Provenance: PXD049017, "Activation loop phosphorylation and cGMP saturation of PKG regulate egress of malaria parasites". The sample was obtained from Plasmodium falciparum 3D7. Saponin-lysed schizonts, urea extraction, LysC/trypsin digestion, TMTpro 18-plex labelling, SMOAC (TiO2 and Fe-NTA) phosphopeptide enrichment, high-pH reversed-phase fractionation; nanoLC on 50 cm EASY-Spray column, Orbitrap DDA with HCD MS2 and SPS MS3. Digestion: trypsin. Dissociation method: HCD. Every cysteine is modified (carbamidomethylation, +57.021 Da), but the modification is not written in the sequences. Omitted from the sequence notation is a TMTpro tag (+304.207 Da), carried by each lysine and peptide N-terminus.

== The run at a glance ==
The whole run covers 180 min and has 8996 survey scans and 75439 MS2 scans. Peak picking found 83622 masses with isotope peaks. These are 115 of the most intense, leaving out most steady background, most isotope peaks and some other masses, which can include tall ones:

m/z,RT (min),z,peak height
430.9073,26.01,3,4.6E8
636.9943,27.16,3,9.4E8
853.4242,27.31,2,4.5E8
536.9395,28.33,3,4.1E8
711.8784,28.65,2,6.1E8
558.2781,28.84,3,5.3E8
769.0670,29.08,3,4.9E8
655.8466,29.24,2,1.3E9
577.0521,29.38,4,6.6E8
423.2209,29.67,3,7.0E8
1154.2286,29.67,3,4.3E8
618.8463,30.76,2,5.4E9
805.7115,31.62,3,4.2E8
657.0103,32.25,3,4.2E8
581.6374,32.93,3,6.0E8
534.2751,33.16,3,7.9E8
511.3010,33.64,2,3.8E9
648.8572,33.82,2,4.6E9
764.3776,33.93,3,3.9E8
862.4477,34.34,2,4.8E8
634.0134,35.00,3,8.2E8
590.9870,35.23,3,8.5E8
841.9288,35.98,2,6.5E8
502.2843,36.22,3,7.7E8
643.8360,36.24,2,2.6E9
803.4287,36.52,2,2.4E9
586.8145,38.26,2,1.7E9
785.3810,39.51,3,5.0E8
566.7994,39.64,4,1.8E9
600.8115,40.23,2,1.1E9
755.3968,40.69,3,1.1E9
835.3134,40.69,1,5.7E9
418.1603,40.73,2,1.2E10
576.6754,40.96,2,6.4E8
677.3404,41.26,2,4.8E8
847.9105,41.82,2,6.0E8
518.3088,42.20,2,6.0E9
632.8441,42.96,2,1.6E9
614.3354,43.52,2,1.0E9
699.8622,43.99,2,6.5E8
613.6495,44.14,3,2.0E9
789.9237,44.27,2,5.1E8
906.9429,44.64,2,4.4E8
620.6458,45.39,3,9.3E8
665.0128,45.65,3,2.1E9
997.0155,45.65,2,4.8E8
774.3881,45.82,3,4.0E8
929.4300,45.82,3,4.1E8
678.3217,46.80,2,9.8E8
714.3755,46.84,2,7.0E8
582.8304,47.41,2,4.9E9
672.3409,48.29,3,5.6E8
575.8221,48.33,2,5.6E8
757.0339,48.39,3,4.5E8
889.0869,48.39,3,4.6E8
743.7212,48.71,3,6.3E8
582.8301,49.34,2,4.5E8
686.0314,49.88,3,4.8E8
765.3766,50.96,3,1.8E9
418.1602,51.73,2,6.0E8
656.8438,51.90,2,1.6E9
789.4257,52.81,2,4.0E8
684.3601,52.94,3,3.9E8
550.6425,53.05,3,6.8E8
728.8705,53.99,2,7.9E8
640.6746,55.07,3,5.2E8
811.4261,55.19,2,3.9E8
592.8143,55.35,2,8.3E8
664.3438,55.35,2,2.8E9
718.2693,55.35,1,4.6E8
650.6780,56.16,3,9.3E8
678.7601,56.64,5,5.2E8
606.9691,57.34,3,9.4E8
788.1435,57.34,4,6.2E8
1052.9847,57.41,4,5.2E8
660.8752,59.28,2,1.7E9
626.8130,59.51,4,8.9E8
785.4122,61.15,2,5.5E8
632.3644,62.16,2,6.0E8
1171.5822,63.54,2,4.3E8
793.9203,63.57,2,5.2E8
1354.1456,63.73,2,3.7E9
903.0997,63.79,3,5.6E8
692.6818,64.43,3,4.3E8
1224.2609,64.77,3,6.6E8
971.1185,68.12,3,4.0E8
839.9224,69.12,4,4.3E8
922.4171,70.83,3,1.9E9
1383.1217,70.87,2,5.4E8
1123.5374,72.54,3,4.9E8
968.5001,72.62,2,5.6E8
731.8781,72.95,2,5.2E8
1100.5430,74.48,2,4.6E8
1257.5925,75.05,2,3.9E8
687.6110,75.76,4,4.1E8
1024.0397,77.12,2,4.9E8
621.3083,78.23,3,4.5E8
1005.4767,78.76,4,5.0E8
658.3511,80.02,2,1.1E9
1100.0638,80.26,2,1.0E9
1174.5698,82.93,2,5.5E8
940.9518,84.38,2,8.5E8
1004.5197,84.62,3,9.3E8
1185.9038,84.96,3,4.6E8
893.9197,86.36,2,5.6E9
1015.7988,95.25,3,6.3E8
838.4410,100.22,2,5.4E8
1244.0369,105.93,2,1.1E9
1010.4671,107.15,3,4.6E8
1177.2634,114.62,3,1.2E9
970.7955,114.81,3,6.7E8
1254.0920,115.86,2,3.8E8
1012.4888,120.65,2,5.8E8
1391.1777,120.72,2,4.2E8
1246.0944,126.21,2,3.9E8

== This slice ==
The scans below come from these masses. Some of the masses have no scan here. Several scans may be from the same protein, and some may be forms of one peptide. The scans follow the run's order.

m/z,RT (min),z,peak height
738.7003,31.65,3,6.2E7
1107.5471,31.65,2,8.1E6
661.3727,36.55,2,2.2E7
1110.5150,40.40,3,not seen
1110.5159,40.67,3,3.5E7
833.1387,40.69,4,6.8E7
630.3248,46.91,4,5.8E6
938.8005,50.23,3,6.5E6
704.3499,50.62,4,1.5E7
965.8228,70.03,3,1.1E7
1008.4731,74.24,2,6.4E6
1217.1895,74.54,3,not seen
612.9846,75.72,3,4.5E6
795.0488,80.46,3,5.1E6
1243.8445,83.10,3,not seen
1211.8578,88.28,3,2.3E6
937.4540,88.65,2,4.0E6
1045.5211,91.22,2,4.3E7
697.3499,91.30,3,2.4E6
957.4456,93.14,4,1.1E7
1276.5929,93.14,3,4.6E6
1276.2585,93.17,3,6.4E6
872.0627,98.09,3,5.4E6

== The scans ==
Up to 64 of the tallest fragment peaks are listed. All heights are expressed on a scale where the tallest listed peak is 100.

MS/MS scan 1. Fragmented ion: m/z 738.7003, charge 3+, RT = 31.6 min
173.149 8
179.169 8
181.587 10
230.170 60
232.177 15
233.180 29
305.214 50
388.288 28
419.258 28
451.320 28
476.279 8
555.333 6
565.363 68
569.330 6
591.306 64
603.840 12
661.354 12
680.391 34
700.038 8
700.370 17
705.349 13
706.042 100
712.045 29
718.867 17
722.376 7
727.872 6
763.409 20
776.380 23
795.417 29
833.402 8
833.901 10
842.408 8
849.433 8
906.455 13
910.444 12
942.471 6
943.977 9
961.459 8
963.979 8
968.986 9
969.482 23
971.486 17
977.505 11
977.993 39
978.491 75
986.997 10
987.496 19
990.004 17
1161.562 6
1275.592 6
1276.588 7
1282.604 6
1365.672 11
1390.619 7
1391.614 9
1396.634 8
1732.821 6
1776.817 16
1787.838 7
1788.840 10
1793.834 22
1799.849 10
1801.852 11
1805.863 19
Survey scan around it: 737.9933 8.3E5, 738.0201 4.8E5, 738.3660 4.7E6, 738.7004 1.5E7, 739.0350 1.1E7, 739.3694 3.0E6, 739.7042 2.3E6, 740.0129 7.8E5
Peptide matches:
  NGDNKS(+79.97)DDDNK - very high
Fragment ions:
mz,ion
451.32,y1
565.36,y2
680.39,y3
795.42,y4
910.44,y5
419.26,b1
476.28,b2
591.31,b3
705.35,b4
569.33,b5 2+
763.41,y8-H3PO4 2+
849.43,y10-H3PO4 2+
603.84,b6-H3PO4 2+
661.35,b7-H3PO4 2+
718.87,b8-H3PO4 2+
776.38,b9-H3PO4 2+
833.40,b10-H3PO4 2+
706.04,prec-H3PO4 3+
305.21,intact tag
833.90,b10-H3PO4 2+ M+1

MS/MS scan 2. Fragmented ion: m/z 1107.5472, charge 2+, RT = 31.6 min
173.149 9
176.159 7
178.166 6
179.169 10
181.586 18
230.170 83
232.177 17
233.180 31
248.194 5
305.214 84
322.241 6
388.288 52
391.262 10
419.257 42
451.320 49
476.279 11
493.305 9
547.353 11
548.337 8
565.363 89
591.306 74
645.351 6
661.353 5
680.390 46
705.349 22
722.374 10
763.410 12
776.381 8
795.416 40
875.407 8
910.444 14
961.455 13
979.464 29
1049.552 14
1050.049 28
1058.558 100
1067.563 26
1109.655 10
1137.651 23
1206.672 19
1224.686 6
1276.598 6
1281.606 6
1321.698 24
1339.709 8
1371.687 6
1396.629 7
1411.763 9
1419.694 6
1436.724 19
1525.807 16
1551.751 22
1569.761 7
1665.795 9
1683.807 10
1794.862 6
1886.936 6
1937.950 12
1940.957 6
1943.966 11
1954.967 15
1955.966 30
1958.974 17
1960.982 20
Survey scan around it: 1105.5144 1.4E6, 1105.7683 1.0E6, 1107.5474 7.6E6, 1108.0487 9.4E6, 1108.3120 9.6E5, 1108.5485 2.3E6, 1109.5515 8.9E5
Same neutral mass as scan 1, at another charge and at about the same time. Recurring here: that scan's b2, b3, b4, y1, y2, y3, y4 and y5.
Peptide matches:
  NGDNKS(+79.97)DDDNK - very high
Fragment ions:
mz,ion
451.32,y1
565.36,y2
680.39,y3
795.42,y4
910.44,y5
419.26,b1
476.28,b2
591.31,b3
705.35,b4
1137.65,b5
547.35,y2-H2O
548.34,y2-NH3
979.46,y6-H3PO4
1411.76,y7-H3PO4
1525.81,y8-H3PO4
763.41,y8-H3PO4 2+
1206.67,b6-H3PO4
1321.70,b7-H3PO4
661.35,b7-H3PO4 2+
1436.72,b8-H3PO4
1551.75,b9-H3PO4
776.38,b9-H3PO4 2+
1665.80,b10-H3PO4
391.26,a1
1109.66,a5
1058.56,prec-H3PO4 2+
305.21,intact tag

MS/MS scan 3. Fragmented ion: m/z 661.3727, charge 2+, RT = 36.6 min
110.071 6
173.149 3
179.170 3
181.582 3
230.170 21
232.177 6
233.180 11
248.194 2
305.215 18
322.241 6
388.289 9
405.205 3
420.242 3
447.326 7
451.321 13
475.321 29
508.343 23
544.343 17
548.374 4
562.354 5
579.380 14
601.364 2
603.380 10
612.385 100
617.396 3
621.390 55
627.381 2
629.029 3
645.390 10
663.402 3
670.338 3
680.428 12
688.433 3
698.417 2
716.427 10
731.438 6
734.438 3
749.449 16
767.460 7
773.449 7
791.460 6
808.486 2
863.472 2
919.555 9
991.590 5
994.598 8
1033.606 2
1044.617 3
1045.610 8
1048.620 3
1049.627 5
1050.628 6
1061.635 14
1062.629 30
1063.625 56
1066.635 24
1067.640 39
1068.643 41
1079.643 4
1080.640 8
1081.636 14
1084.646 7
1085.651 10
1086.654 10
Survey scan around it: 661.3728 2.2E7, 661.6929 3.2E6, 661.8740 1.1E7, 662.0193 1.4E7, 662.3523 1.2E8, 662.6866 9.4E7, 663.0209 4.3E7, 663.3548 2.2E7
Peptide matches:
  GLTS(+79.97)AGK - moderate
  GLT(+79.97)SAGK - very low
Fragment ions (first sequence):
mz,ion
451.32,y1
508.34,y2
579.38,y3
475.32,b2
562.35,y3-NH3
749.45,y5-H3PO4
645.39,b4-H3PO4
716.43,b5-H3PO4
773.45,b6-H3PO4
447.33,a2
548.37,a3
612.39,prec-H3PO4 2+
305.22,intact tag

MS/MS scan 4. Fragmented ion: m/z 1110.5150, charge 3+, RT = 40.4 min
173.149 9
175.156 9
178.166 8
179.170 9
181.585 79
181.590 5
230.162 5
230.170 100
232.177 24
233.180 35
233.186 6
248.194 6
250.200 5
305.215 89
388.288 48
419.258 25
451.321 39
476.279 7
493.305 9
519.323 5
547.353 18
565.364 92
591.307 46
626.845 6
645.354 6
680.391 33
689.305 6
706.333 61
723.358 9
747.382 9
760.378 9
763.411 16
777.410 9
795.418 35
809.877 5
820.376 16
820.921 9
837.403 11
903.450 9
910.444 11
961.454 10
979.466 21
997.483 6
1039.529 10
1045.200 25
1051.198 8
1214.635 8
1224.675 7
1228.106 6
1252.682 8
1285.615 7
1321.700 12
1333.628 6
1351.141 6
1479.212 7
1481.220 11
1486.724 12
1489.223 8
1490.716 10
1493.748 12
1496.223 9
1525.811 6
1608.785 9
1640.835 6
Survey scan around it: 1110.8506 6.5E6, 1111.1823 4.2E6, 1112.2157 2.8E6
Peptide matches:
  NGDDNKS(+79.97)GDDNKS(+79.97)DDDNK - very high
Fragment ions:
mz,ion
451.32,y1
565.36,y2
680.39,y3
795.42,y4
910.44,y5
419.26,b1
476.28,b2
591.31,b3
706.33,b4
820.38,b5
1252.68,b6
626.85,b6 2+
547.35,y2-H2O
777.41,y4-H2O
979.47,y6-H3PO4
1525.81,y8-H3PO4
763.41,y8-H3PO4 2+
1640.84,y9-H3PO4
820.92,y9-H3PO4 2+
689.31,b4-NH3
1321.70,b7-H3PO4
1493.75,b9-H3PO4
747.38,b9-H3PO4 2+
1608.79,b10-H3PO4
305.22,intact tag

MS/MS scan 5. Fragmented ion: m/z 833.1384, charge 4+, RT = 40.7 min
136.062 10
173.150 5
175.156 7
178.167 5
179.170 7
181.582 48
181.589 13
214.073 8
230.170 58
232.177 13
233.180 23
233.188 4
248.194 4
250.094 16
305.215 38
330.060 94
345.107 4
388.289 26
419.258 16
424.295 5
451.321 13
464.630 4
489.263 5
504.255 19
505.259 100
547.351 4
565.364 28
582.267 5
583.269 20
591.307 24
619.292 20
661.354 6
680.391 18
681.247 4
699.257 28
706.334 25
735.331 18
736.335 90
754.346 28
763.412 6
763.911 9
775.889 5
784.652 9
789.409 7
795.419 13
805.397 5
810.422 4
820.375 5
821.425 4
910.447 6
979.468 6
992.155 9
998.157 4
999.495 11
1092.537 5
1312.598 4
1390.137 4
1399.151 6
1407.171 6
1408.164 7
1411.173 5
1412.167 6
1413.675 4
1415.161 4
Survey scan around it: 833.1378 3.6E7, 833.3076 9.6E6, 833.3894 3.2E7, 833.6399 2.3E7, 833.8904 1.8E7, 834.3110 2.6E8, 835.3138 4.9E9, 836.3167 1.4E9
The same neutral mass as scan 4, in a different charge state and at about the same time. Shared peaks include scan 4's b3, b4, b5, y1, y2, y3, y4 and y5.
Peptide matches:
  NGDDNKS(+79.97)GDDNKS(+79.97)DDDNK - very high
Fragment ions:
mz,ion
451.32,y1
565.36,y2
680.39,y3
795.42,y4
910.45,y5
1312.60,y14 2+
419.26,b1
591.31,b3
706.33,b4
820.38,b5
547.35,y2-H2O
979.47,y6-H3PO4
763.41,y8-H3PO4 2+
1407.17,y17-H3PO4 2+
661.35,b7-H3PO4 2+
305.22,intact tag
763.91,y8-H3PO4 2+ M+1

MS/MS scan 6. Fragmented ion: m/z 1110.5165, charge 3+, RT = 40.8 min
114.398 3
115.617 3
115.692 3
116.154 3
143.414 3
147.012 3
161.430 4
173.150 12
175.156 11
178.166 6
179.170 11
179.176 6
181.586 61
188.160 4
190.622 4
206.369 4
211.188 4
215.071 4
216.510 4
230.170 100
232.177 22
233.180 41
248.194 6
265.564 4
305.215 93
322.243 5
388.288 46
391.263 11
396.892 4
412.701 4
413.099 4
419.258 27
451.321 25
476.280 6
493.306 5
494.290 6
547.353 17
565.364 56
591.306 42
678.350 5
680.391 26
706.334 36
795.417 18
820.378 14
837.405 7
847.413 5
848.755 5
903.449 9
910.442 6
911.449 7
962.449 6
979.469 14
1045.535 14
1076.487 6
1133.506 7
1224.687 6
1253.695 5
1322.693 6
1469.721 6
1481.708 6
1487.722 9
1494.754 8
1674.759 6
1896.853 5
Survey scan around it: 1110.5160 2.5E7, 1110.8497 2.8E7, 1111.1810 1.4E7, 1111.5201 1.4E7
Same neutral mass as scan 5, at another charge and at about the same time. Shared peaks include that scan's b3, b4, b5, y1, y2, y3, y4 and y5.
Peptide matches:
  NGDDNKS(+79.97)GDDNKS(+79.97)DDDNK - very high
Fragment ions:
mz,ion
451.32,y1
565.36,y2
680.39,y3
795.42,y4
910.44,y5
419.26,b1
476.28,b2
591.31,b3
706.33,b4
820.38,b5
547.35,y2-H2O
979.47,y6-H3PO4
391.26,a1
305.22,intact tag

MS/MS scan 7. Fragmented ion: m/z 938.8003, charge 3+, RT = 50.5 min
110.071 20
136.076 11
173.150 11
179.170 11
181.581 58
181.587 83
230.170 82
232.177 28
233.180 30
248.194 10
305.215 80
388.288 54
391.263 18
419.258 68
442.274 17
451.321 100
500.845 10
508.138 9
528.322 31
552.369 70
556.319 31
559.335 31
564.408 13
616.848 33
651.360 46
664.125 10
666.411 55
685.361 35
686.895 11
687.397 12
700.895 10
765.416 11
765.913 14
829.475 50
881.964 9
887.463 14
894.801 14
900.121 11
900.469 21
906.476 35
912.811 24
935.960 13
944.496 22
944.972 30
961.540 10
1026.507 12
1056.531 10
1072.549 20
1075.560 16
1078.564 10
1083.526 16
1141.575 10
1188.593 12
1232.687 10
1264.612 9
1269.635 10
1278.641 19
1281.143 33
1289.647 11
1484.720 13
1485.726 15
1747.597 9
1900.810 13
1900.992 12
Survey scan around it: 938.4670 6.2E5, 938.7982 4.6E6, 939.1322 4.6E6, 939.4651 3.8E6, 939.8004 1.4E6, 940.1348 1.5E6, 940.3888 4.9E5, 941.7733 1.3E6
Peptide matches:
  NHEKDS(+79.97)VENEDYNTK - very high
Fragment ions:
mz,ion
451.32,y1
552.37,y2
666.41,y3
829.48,y4
944.50,y5
419.26,b1
556.32,b2
685.36,b3
559.34,b4 2+
1232.69,b5
616.85,b5 2+
1484.72,y10-H3PO4
651.36,b6-H3PO4 2+
700.90,b7-H3PO4 2+
765.42,b8-H3PO4 2+
391.26,a1
528.32,a2
110.07,H immonium
136.08,Y immonium
305.22,intact tag
765.91,b8-H3PO4 2+ M+1
1485.73,y10-H3PO4 M+1

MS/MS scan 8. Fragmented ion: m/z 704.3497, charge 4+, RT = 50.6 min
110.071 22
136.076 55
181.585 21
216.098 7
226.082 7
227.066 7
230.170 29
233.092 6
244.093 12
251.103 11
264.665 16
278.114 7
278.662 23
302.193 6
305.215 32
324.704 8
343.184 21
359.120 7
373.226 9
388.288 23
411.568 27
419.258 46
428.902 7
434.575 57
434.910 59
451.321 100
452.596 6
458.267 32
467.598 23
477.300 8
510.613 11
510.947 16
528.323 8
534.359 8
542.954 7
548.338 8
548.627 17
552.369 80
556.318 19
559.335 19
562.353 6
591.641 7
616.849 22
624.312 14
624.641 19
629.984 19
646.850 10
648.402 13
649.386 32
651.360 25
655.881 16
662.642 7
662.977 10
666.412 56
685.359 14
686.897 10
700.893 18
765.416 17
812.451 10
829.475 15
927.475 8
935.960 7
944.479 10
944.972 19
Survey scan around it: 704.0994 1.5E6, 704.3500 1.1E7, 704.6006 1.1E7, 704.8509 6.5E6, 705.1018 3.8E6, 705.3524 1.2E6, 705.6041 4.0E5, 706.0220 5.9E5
Same neutral mass as scan 7, in a different charge state and at about the same time. Shared peaks include scan 7's b2, b3, b4 2+, b5 2+, y1, y2, y3 and y4.
Peptide matches:
  NHEKDS(+79.97)VENEDYNTK - very high
Fragment ions:
mz,ion
451.32,y1
552.37,y2
666.41,y3
829.48,y4
419.26,b1
556.32,b2
278.66,b2 2+
685.36,b3
343.18,b3 2+
559.34,b4 2+
373.23,b4 3+
616.85,b5 2+
411.57,b5 3+
662.64,b11 3+
534.36,y2-H2O
648.40,y3-H2O
649.39,y3-NH3
324.70,y3-H2O 2+
812.45,y4-NH3
927.48,y5-NH3
651.36,b6-H3PO4 2+
700.89,b7-H3PO4 2+
765.42,b8-H3PO4 2+
944.48,b11-H3PO4 2+
528.32,a2
216.10,internal-NT
226.08,internal-EN-H2O
244.09,internal-EN
278.11,internal-YN
359.12,internal-NED
548.34,internal-KD
562.35,internal-EK
110.07,H immonium
136.08,Y immonium
305.22,intact tag
662.98,b11 3+ M+1
944.97,b11-H3PO4 2+ M+1

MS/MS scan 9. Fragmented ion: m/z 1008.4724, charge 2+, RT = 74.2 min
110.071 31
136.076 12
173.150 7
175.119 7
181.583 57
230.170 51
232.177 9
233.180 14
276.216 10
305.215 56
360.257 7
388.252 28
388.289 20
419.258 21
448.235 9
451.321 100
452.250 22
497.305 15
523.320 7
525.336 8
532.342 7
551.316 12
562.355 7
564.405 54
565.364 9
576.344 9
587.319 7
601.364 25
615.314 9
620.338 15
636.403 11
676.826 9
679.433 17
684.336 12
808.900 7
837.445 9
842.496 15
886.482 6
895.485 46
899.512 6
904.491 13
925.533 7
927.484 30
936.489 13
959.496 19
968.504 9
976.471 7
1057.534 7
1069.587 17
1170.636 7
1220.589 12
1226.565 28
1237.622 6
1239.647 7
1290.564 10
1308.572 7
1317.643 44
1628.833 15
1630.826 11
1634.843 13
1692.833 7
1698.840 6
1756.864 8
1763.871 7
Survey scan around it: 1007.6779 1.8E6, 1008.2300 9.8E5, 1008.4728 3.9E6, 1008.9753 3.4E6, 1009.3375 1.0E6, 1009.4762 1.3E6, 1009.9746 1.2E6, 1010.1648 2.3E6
Peptide matches:
  M(+15.99)YS(+79.97)TGSM(+15.99)YDIK - high
  M(+15.99)YST(+79.97)GSM(+15.99)YDIK - very low
Fragment ions (first sequence):
mz,ion
451.32,y1
564.41,y2
679.43,y3
842.50,y4
452.25,b1
615.31,b2
925.53,y5-CH4SO
1069.59,y7-CH4SO
1170.64,y8-CH4SO
551.32,b2-CH4SO
684.34,b3-H3PO4
587.32,a2
976.47,prec-CH4SO 2+
136.08,Y immonium
305.22,intact tag

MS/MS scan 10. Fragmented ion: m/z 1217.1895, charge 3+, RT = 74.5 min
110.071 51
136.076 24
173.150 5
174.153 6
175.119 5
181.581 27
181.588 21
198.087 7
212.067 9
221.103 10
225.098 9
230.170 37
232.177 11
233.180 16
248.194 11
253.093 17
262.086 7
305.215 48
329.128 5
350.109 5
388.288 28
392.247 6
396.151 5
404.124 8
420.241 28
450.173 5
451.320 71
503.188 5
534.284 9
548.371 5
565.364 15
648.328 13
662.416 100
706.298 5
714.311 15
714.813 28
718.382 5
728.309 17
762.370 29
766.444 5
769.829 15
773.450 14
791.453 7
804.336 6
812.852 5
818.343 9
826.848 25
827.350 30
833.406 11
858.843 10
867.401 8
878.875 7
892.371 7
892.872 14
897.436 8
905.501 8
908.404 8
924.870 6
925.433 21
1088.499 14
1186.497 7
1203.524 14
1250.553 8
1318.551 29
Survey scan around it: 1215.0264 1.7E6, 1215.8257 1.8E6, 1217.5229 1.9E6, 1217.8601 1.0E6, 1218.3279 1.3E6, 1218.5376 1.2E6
Peptide matches:
  DNNNYYDDHM(+15.99)NMILTS(+79.97)NECNEPNK - low
  DNNNYYDDHM(+15.99)NMILT(+79.97)SNECNEPNK - very low
  DNNNYYDDHMNM(+15.99)ILT(+79.97)SNECNEPNK - very low
Fragment ions (first sequence):
mz,ion
451.32,y1
565.36,y2
662.42,y3
791.45,y4
905.50,y5
420.24,b1
534.28,b2
648.33,b3
762.37,b4
925.43,b5
1088.50,b6
1203.52,b7
1318.55,b8
728.31,b9 2+
858.84,b11 2+
773.45,y4-H2O
908.40,b5-NH3
1186.50,b7-NH3
392.25,a1
897.44,a5
225.10,internal-DH-CO
253.09,internal-DH
262.09,internal-M(+15.99)N
404.12,internal-NEC
110.07,H immonium
136.08,Y immonium
305.22,intact tag

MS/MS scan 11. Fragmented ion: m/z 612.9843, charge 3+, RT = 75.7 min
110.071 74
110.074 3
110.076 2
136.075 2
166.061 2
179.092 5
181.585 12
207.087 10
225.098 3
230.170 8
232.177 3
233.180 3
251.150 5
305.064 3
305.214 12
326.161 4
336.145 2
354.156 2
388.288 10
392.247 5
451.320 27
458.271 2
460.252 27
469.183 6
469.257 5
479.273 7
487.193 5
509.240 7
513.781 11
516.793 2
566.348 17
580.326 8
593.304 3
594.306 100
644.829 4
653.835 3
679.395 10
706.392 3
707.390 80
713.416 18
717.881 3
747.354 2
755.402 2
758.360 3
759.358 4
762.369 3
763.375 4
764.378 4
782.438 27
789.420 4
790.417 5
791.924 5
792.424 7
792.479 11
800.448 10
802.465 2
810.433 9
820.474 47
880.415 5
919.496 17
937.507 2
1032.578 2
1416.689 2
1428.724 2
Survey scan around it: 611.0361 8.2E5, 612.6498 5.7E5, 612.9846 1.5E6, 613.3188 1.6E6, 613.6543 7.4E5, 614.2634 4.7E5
Peptide matches:
  SSDLIHS(+79.97)FDK - very high
Fragment ions:
mz,ion
451.32,y1
566.35,y2
713.42,y3
880.42,y4
509.24,y5 2+
392.25,b1
594.31,b3
707.39,b4
820.47,b5
782.44,y4-H3PO4
919.50,y5-H3PO4
460.25,y5-H3PO4 2+
1032.58,y6-H3PO4
516.79,y6-H3PO4 2+
802.47,b5-H2O
513.78,b7-H3PO4 2+
644.83,b9-H3PO4 2+
679.40,a4
792.48,a5
580.33,prec-H3PO4 3+
251.15,internal-IH
305.06,internal-HS(+79.97)
110.07,H immonium
305.21,intact tag

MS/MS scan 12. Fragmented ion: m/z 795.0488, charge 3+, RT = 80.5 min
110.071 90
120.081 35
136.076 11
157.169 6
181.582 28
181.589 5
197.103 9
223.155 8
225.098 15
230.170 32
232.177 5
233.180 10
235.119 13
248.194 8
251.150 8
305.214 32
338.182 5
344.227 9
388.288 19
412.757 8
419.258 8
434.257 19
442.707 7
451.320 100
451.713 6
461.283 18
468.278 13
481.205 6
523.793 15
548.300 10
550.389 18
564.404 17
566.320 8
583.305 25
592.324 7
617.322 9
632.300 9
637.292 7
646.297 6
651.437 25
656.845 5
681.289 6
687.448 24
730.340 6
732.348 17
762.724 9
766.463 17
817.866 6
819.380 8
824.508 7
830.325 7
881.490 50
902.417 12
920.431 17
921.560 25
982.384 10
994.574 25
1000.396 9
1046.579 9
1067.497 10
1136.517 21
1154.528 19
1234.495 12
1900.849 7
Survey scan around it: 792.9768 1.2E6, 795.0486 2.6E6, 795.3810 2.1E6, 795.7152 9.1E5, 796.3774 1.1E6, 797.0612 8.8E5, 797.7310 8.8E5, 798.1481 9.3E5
Peptide matches:
  ENS(+79.97)DSTFSHIDDSIK - high
Fragment ions:
mz,ion
451.32,y1
564.40,y2
651.44,y3
766.46,y4
881.49,y5
994.57,y6
566.32,y7 2+
434.26,b1
548.30,b2
830.33,b4
617.32,b3-H3PO4
732.35,b4-H3PO4
819.38,b5-H3PO4
920.43,b6-H3PO4
1000.40,b6-H2O
1067.50,b7-H3PO4
1154.53,b8-H3PO4
1234.50,b8-H2O
646.30,b9-H3PO4 2+
817.87,b12-H3PO4 2+
197.10,internal-SH-CO
223.16,internal-HI-CO
225.10,internal-SH
251.15,internal-HI
338.18,internal-SHI
481.21,internal-HIDD
110.07,H immonium
120.08,F immonium
305.21,intact tag

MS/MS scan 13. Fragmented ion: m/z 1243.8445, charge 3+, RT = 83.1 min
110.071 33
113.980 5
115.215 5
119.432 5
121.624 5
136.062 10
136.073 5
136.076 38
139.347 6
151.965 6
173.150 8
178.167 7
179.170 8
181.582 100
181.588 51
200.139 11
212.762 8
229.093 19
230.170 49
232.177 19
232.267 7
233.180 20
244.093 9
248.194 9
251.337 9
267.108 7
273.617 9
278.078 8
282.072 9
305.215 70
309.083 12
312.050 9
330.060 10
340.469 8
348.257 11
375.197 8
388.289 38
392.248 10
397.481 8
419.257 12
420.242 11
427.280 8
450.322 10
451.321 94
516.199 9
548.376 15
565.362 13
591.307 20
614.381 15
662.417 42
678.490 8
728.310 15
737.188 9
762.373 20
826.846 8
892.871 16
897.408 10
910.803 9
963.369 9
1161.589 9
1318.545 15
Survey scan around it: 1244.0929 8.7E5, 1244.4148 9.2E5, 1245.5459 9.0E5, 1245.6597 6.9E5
Peptide matches:
  DNNNYYDDHMNM(+15.99)ILT(+79.97)S(+79.97)NECNEPNK - low
  DNNNYYDDHM(+15.99)NMILT(+79.97)S(+79.97)NECNEPNK - very low
Fragment ions (first sequence):
mz,ion
451.32,y1
565.36,y2
662.42,y3
420.24,b1
762.37,b4
1318.55,b8
728.31,b9 2+
392.25,a1
110.07,H immonium
136.08,Y immonium
305.22,intact tag

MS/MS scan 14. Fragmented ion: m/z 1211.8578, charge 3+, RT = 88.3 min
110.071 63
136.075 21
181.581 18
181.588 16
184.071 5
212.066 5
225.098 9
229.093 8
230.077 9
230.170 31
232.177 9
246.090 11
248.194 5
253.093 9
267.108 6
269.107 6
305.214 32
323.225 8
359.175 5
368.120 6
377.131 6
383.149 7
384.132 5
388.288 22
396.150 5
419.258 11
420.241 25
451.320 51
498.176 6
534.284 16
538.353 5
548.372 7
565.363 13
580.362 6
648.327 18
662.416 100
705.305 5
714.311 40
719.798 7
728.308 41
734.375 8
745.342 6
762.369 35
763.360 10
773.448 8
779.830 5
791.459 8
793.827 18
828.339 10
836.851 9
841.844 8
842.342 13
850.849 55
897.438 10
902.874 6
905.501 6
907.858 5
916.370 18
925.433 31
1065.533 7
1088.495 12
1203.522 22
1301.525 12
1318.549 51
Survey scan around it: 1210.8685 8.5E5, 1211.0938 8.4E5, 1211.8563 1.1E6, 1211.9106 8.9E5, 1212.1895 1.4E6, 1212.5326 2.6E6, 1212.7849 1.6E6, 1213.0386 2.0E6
Peptide matches:
  DNNNYYDDHMNMILTS(+79.97)NECNEPNK - low
  DNNNYYDDHMNMILT(+79.97)SNECNEPNK - low
Fragment ions (first sequence):
mz,ion
451.32,y1
565.36,y2
662.42,y3
791.46,y4
905.50,y5
1065.53,y6
420.24,b1
534.28,b2
648.33,b3
762.37,b4
925.43,b5
1088.50,b6
1203.52,b7
1318.55,b8
728.31,b9 2+
793.83,b10 2+
850.85,b11 2+
916.37,b12 2+
773.45,y4-H2O
779.83,y10-H2O 2+
745.34,b4-NH3
1301.53,b8-NH3
719.80,b9-NH3 2+
841.84,b11-H2O 2+
842.34,b11-NH3 2+
907.86,b12-NH3 2+
734.38,a4
897.44,a5
225.10,internal-DH-CO
229.09,internal-NN
246.09,internal-MN
253.09,internal-DH
269.11,internal-HM
359.18,internal-NMI
368.12,internal-DDH
377.13,internal-MNM
383.15,internal-HMN
384.13,internal-DHM
498.18,internal-DHMN
110.07,H immonium
136.08,Y immonium
305.21,intact tag

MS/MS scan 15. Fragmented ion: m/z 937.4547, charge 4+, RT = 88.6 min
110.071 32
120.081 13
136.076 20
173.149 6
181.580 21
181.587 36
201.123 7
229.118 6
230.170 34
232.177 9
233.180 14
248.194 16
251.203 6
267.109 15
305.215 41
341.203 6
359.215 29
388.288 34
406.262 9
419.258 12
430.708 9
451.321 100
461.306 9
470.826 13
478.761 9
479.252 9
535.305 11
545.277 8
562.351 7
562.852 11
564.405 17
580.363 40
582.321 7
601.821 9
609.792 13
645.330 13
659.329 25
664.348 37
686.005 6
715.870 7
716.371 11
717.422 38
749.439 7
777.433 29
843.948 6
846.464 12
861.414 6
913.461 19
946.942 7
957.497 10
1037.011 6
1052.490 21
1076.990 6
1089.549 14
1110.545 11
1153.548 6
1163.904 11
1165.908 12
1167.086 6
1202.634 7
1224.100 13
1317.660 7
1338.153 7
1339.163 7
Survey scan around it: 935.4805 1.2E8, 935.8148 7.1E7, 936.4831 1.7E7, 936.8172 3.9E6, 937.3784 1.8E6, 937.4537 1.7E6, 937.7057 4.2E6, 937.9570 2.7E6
Peptide matches:
  TEEICDTTKSDNS(+79.97)FLDIDQEHEK - low
  TEEICDTTKS(+79.97)DNSFLDIDQEHEK - low
Fragment ions (first sequence):
mz,ion
451.32,y1
580.36,y2
717.42,y3
359.22,y3 2+
846.46,y4
1089.55,y6
545.28,y6 2+
1202.63,y7
601.82,y7 2+
1317.66,y8
659.33,y8 2+
715.87,y9 2+
406.26,b1
535.31,b2
664.35,b3
777.43,b4
1052.49,b6
1153.55,b7
843.95,b9 2+
562.35,y2-H2O
957.50,y5-NH3
478.76,y5-H2O 2+
479.25,y5-NH3 2+
1339.16,y17-H2O 2+
1076.99,b13-NH3 2+
1224.10,b16-H3PO4 2+
1338.15,b18-H3PO4 2+
749.44,a4
201.12,internal-LD-CO
229.12,internal-LD
267.11,internal-EH
110.07,H immonium
120.08,F immonium
305.22,intact tag
716.37,y9 2+ M+1

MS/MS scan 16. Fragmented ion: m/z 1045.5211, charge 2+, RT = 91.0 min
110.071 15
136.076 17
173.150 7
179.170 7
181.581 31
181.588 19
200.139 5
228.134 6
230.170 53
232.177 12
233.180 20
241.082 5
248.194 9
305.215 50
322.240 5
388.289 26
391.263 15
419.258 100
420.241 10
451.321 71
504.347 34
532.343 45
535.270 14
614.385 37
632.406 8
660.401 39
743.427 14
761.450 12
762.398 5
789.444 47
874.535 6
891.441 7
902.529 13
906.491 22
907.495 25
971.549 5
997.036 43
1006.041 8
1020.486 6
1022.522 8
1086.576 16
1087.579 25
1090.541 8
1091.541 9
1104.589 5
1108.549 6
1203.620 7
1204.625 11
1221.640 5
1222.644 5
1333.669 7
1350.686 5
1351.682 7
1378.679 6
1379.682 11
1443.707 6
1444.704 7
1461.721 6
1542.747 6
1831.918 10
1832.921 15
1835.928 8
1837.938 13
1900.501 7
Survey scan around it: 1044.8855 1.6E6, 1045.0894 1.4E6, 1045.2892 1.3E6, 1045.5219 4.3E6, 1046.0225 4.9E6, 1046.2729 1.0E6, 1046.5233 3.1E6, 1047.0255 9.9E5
Peptide matches:
  NIQEIS(+79.97)DYEYK - very high
Fragment ions:
mz,ion
451.32,y1
614.39,y2
743.43,y3
906.49,y4
419.26,b1
532.34,b2
660.40,b3
789.44,b4
902.53,b5
1090.54,y6-H3PO4
1203.62,y7-H3PO4
971.55,b6-H3PO4
1086.58,b7-H3PO4
1378.68,b9-H3PO4
391.26,a1
504.35,a2
632.41,a3
761.45,a4
874.54,a5
136.08,Y immonium
305.22,intact tag
907.50,y4 M+1
1091.54,y6-H3PO4 M+1

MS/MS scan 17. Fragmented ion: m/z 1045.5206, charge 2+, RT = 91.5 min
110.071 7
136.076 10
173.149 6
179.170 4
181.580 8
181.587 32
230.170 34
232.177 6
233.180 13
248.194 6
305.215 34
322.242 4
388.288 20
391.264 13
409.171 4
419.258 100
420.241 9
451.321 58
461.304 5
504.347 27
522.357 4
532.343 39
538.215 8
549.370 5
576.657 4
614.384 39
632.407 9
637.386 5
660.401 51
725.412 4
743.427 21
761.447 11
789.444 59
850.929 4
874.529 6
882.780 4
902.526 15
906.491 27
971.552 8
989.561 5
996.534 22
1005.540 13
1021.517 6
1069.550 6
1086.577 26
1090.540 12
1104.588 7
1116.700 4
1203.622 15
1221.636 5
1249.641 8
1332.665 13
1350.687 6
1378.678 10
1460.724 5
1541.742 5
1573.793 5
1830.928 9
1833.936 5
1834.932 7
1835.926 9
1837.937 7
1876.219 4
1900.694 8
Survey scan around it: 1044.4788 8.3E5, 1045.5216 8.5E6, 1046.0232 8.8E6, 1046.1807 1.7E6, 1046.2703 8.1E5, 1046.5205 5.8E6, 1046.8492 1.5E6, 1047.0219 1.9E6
The same precursor as scan 16 and at about the same time. The peaks in common include that scan's b2, b3, b4, b5, y1, y2, y3 and y4.
Peptide matches:
  NIQEIS(+79.97)DYEYK - very high
Fragment ions:
mz,ion
451.32,y1
614.38,y2
743.43,y3
906.49,y4
1021.52,y5
419.26,b1
532.34,b2
660.40,b3
789.44,b4
902.53,b5
725.41,y3-H2O
1090.54,y6-H3PO4
1203.62,y7-H3PO4
1332.67,y8-H3PO4
1460.72,y9-H3PO4
971.55,b6-H3PO4
1086.58,b7-H3PO4
1249.64,b8-H3PO4
1378.68,b9-H3PO4
1541.74,b10-H3PO4
391.26,a1
504.35,a2
632.41,a3
761.45,a4
874.53,a5
996.53,prec-H3PO4 2+
136.08,Y immonium
305.22,intact tag

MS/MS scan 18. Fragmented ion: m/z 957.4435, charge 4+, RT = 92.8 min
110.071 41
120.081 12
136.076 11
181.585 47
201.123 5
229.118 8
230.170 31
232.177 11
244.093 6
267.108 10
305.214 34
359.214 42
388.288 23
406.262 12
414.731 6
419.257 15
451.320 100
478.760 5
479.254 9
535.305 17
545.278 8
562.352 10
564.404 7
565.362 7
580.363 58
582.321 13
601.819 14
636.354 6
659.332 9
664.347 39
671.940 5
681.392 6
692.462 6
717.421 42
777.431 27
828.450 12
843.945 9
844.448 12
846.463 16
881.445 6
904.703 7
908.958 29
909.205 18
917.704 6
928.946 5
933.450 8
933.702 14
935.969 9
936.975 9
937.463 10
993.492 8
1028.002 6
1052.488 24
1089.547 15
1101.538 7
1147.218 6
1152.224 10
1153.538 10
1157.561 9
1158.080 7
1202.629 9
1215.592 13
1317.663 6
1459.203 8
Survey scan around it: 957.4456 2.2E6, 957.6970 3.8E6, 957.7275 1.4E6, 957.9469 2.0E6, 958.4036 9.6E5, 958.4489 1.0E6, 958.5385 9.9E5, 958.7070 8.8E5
Peptide matches:
  TEEICDTTKS(+79.97)DNS(+79.97)FLDIDQEHEK - high
  TEEICDTT(+79.97)KSDNS(+79.97)FLDIDQEHEK - very low
Fragment ions (first sequence):
mz,ion
451.32,y1
580.36,y2
717.42,y3
359.21,y3 2+
846.46,y4
1089.55,y6
545.28,y6 2+
1202.63,y7
601.82,y7 2+
1317.66,y8
659.33,y8 2+
406.26,b1
535.31,b2
664.35,b3
777.43,b4
937.46,b5
1052.49,b6
1153.54,b7
843.95,b9 2+
562.35,y2-H2O
828.45,y4-H2O
414.73,y4-H2O 2+
478.76,y5-H2O 2+
479.25,y5-NH3 2+
935.97,b11-H3PO4 2+
636.35,a3
201.12,internal-LD-CO
229.12,internal-LD
244.09,internal-DQ
267.11,internal-EH
110.07,H immonium
120.08,F immonium
305.21,intact tag
844.45,b9 2+ M+1

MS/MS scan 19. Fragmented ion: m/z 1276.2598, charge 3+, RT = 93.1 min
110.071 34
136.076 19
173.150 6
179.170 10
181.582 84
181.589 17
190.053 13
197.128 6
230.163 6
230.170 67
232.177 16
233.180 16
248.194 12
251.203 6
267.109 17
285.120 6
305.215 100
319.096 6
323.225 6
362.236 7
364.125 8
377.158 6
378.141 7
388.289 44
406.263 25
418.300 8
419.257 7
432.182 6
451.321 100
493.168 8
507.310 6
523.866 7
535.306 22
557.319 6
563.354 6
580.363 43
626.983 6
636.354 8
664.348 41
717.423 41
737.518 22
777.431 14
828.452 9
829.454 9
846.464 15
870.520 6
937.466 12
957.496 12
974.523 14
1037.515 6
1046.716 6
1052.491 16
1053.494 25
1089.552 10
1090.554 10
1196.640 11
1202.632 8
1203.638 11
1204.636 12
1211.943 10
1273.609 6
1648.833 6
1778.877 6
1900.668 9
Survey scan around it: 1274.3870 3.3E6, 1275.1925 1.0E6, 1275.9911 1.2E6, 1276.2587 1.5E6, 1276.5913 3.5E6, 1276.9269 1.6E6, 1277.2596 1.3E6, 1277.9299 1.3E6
Peptide matches:
  TEEICDT(+79.97)TKS(+79.97)DNSFLDIDQEHEK - very low
  TEEICDT(+79.97)T(+79.97)KSDNSFLDIDQEHEK - very low
  TEEICDTT(+79.97)KS(+79.97)DNSFLDIDQEHEK - very low
  TEEICDTTKS(+79.97)DNS(+79.97)FLDIDQEHEK - very low
Fragment ions (first sequence):
mz,ion
451.32,y1
580.36,y2
717.42,y3
846.46,y4
974.52,y5
1089.55,y6
1202.63,y7
1778.88,y12
406.26,b1
535.31,b2
664.35,b3
777.43,b4
937.47,b5
1052.49,b6
828.45,y4-H2O
957.50,y5-NH3
507.31,a2
636.35,a3
110.07,H immonium
305.22,intact tag
829.45,y4-H2O M+1
1090.55,y6 M+1
1203.64,y7 M+1
1204.64,y7 M+2

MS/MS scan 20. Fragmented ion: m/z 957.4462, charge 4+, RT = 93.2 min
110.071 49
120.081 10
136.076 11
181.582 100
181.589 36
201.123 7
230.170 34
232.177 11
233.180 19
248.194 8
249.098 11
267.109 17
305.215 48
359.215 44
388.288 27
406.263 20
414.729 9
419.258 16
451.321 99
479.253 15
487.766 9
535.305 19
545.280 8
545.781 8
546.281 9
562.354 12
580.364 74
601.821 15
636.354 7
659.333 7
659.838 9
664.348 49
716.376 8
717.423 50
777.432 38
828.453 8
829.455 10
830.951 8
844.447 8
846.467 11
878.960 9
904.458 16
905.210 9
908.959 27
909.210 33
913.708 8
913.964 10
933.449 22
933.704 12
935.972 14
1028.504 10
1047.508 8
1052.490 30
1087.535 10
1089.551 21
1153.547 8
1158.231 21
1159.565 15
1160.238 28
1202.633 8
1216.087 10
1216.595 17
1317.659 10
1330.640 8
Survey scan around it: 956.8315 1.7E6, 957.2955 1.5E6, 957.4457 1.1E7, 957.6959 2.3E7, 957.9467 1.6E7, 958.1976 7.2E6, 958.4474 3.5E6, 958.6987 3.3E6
The same precursor as scan 18 and at about the same time. Shared peaks include that scan's y3 2+, y4, y6, y6 2+, y7, y7 2+, y8 and y8 2+.
Peptide matches:
  TEEICDTTKS(+79.97)DNS(+79.97)FLDIDQEHEK - low
  TEEICDTT(+79.97)KSDNS(+79.97)FLDIDQEHEK - very low
  TEEICDT(+79.97)TKSDNS(+79.97)FLDIDQEHEK - very low
Fragment ions (first sequence):
mz,ion
451.32,y1
580.36,y2
717.42,y3
359.22,y3 2+
846.47,y4
487.77,y5 2+
1089.55,y6
545.28,y6 2+
1202.63,y7
601.82,y7 2+
1317.66,y8
659.33,y8 2+
406.26,b1
535.31,b2
664.35,b3
777.43,b4
1052.49,b6
1153.55,b7
562.35,y2-H2O
828.45,y4-H2O
414.73,y4-H2O 2+
479.25,y5-NH3 2+
935.97,b11-H3PO4 2+
636.35,a3
249.10,internal-EH-H2O
267.11,internal-EH
110.07,H immonium
120.08,F immonium
305.22,intact tag
545.78,y6 2+ M+1
546.28,y6 2+ M+2
659.84,y8 2+ M+1

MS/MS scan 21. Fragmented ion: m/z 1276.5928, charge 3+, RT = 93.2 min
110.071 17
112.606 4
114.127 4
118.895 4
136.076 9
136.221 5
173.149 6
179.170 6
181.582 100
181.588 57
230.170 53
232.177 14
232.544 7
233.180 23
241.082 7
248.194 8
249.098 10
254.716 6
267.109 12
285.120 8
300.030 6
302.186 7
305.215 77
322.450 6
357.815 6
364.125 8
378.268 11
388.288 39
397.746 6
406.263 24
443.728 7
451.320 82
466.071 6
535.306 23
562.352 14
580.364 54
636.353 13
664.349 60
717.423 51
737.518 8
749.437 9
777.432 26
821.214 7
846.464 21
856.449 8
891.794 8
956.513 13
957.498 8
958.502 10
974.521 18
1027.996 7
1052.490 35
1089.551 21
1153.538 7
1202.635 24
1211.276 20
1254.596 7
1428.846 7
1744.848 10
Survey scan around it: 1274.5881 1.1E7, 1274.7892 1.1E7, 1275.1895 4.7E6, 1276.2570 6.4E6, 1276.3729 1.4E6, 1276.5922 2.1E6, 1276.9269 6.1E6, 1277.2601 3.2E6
Peptide matches:
  TEEICDTTKS(+79.97)DNS(+79.97)FLDIDQEHEK picked at isotope +1 - moderate
  TEEICDTT(+79.97)KS(+79.97)DNSFLDIDQEHEK picked at isotope +1 - very low
  TEEICDTT(+79.97)KSDNS(+79.97)FLDIDQEHEK picked at isotope +1 - very low
Fragment ions (first sequence):
mz,ion
451.32,y1
580.36,y2
717.42,y3
846.46,y4
974.52,y5
1089.55,y6
1202.64,y7
406.26,b1
535.31,b2
664.35,b3
777.43,b4
1052.49,b6
1153.54,b7
1254.60,b8
562.35,y2-H2O
956.51,y5-H2O
957.50,y5-NH3
378.27,a1
636.35,a3
749.44,a4
249.10,internal-EH-H2O
267.11,internal-EH
110.07,H immonium
305.22,intact tag
958.50,y5-NH3 M+1

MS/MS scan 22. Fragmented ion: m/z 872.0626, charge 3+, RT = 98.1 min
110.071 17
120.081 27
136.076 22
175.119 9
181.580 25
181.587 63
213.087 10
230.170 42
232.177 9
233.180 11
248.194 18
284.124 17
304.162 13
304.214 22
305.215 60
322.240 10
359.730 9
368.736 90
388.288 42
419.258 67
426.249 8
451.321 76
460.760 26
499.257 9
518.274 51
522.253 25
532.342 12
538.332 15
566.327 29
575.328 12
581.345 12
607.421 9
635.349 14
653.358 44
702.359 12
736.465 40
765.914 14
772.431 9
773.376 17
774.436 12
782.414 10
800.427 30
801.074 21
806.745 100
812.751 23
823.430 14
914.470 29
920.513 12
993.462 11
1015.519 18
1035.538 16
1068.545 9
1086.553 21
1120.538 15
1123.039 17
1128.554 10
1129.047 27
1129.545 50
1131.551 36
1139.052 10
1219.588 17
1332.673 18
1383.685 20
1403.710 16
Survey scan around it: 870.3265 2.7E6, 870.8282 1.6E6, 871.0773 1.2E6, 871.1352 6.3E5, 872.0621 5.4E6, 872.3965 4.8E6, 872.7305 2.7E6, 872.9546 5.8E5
Peptide matches:
  NFSFNTALS(+79.97)DDS(+79.97)DERK - very high
Fragment ions:
mz,ion
451.32,y1
607.42,y2
304.21,y2 2+
736.47,y3
368.74,y3 2+
426.25,y4 2+
419.26,b1
566.33,b2
653.36,b3
800.43,b4
914.47,b5
1015.52,b6
1086.55,b7
359.73,y3-H2O 2+
920.51,y5-H3PO4
460.76,y5-H3PO4 2+
1035.54,y6-H3PO4
518.27,y6-H3PO4 2+
635.35,b3-H2O
782.41,b4-H2O
1068.55,b7-H2O
1383.69,b10-H3PO4
538.33,a2
772.43,a4
120.08,F immonium
305.22,intact tag

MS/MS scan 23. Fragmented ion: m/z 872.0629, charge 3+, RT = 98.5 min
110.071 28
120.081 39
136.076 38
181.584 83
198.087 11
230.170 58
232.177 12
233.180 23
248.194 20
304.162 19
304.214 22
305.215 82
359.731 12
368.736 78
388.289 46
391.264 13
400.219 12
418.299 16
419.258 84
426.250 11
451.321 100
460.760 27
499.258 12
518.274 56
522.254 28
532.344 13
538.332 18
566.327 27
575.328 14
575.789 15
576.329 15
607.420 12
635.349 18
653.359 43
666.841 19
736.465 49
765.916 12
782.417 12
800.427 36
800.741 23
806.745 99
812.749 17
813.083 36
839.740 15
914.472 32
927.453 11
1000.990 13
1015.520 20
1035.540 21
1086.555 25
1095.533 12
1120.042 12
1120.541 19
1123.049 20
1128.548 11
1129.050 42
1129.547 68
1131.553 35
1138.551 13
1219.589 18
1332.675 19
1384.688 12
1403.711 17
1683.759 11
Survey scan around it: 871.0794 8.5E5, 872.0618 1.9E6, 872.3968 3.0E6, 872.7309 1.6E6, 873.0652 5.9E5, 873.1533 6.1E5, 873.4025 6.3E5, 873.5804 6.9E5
The same precursor as scan 22 and at about the same time. The peaks in common include that scan's b6, b7, y1, y2, y2 2+, y3, y3 2+ and y4 2+.
Peptide matches:
  NFSFNTALS(+79.97)DDS(+79.97)DERK - very high
Fragment ions:
mz,ion
451.32,y1
607.42,y2
304.21,y2 2+
736.47,y3
368.74,y3 2+
426.25,y4 2+
419.26,b1
566.33,b2
653.36,b3
800.43,b4
914.47,b5
1015.52,b6
1086.56,b7
359.73,y3-H2O 2+
460.76,y5-H3PO4 2+
1035.54,y6-H3PO4
518.27,y6-H3PO4 2+
575.79,y7-H3PO4 2+
635.35,b3-H2O
782.42,b4-H2O
391.26,a1
538.33,a2
400.22,internal-NTAL
120.08,F immonium
305.22,intact tag

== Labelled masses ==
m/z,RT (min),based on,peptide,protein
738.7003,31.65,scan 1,NGDNKS(+79.97)DDDNK,Uncharacterized protein (Q8I425)
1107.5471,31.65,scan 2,NGDNKS(+79.97)DDDNK,Uncharacterized protein (Q8I425)
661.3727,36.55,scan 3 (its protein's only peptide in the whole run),GLTS(+79.97)AGK (site uncertain),Ribosomal protein L15 (C0H4A6) (rests on one peptide)
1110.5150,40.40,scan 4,NGDDNKS(+79.97)GDDNKS(+79.97)DDDNK,Uncharacterized protein (Q8I425)
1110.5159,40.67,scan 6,NGDDNKS(+79.97)GDDNKS(+79.97)DDDNK,Uncharacterized protein (Q8I425)
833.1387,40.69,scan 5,NGDDNKS(+79.97)GDDNKS(+79.97)DDDNK,Uncharacterized protein (Q8I425)
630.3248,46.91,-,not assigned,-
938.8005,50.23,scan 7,NHEKDS(+79.97)VENEDYNTK,Uncharacterized protein (Q8I425)
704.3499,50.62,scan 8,NHEKDS(+79.97)VENEDYNTK,Uncharacterized protein (Q8I425)
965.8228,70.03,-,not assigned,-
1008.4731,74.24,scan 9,M(+15.99)YS(+79.97)TGSM(+15.99)YDIK (site uncertain),Uncharacterized protein (Q8I425)
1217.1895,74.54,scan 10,DNNNYYDDHM(+15.99)NMILTS(+79.97)NECNEPNK (site uncertain),Uncharacterized protein (Q8I425)
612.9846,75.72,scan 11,SSDLIHS(+79.97)FDK,PF3D7_1243900
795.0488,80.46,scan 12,ENS(+79.97)DSTFSHIDDSIK,PF3D7_1243900
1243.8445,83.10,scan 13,DNNNYYDDHMNM(+15.99)ILT(+79.97)S(+79.97)NECNEPNK (site uncertain),Uncharacterized protein (Q8I425)
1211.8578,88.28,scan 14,DNNNYYDDHMNMILTS(+79.97)NECNEPNK (site uncertain),Uncharacterized protein (Q8I425)
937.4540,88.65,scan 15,TEEICDTTKSDNS(+79.97)FLDIDQEHEK (site uncertain),Uncharacterized protein (Q8I425)
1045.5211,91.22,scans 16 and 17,NIQEIS(+79.97)DYEYK,PF3D7_1243900
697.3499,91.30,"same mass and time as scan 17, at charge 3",NIQEIS(+79.97)DYEYK,PF3D7_1243900
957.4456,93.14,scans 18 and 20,TEEICDTTKS(+79.97)DNS(+79.97)FLDIDQEHEK (site uncertain),Uncharacterized protein (Q8I425)
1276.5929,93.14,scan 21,TEEICDTTKS(+79.97)DNS(+79.97)FLDIDQEHEK picked at isotope +1 (site uncertain),Uncharacterized protein (Q8I425)
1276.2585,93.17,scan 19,TEEICDT(+79.97)TKS(+79.97)DNSFLDIDQEHEK (site uncertain),Uncharacterized protein (Q8I425)
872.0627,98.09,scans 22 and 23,NFSFNTALS(+79.97)DDS(+79.97)DERK,PF3D7_1243900

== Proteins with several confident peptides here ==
- Scans 1, 2, 4, 5, 6, 7, 8, 9, 10, 13, 14, 15, 18, 19, 20 and 21: 6 peptides of Uncharacterized protein (PF3D7_0507800, Q8I425). These scans cover residues 167-189, 390-404, 576-599, 675-685, 1011-1021 and 1046-1063 of its 1527 residues.
- Scans 11, 12, 16, 17, 22 and 23: 4 peptides of C2 domain-containing protein (PF3D7_1243900, Q8I4Z1). These scans cover residues 316-331, 1244-1253, 1698-1708 and 1754-1768 of its 1846 residues.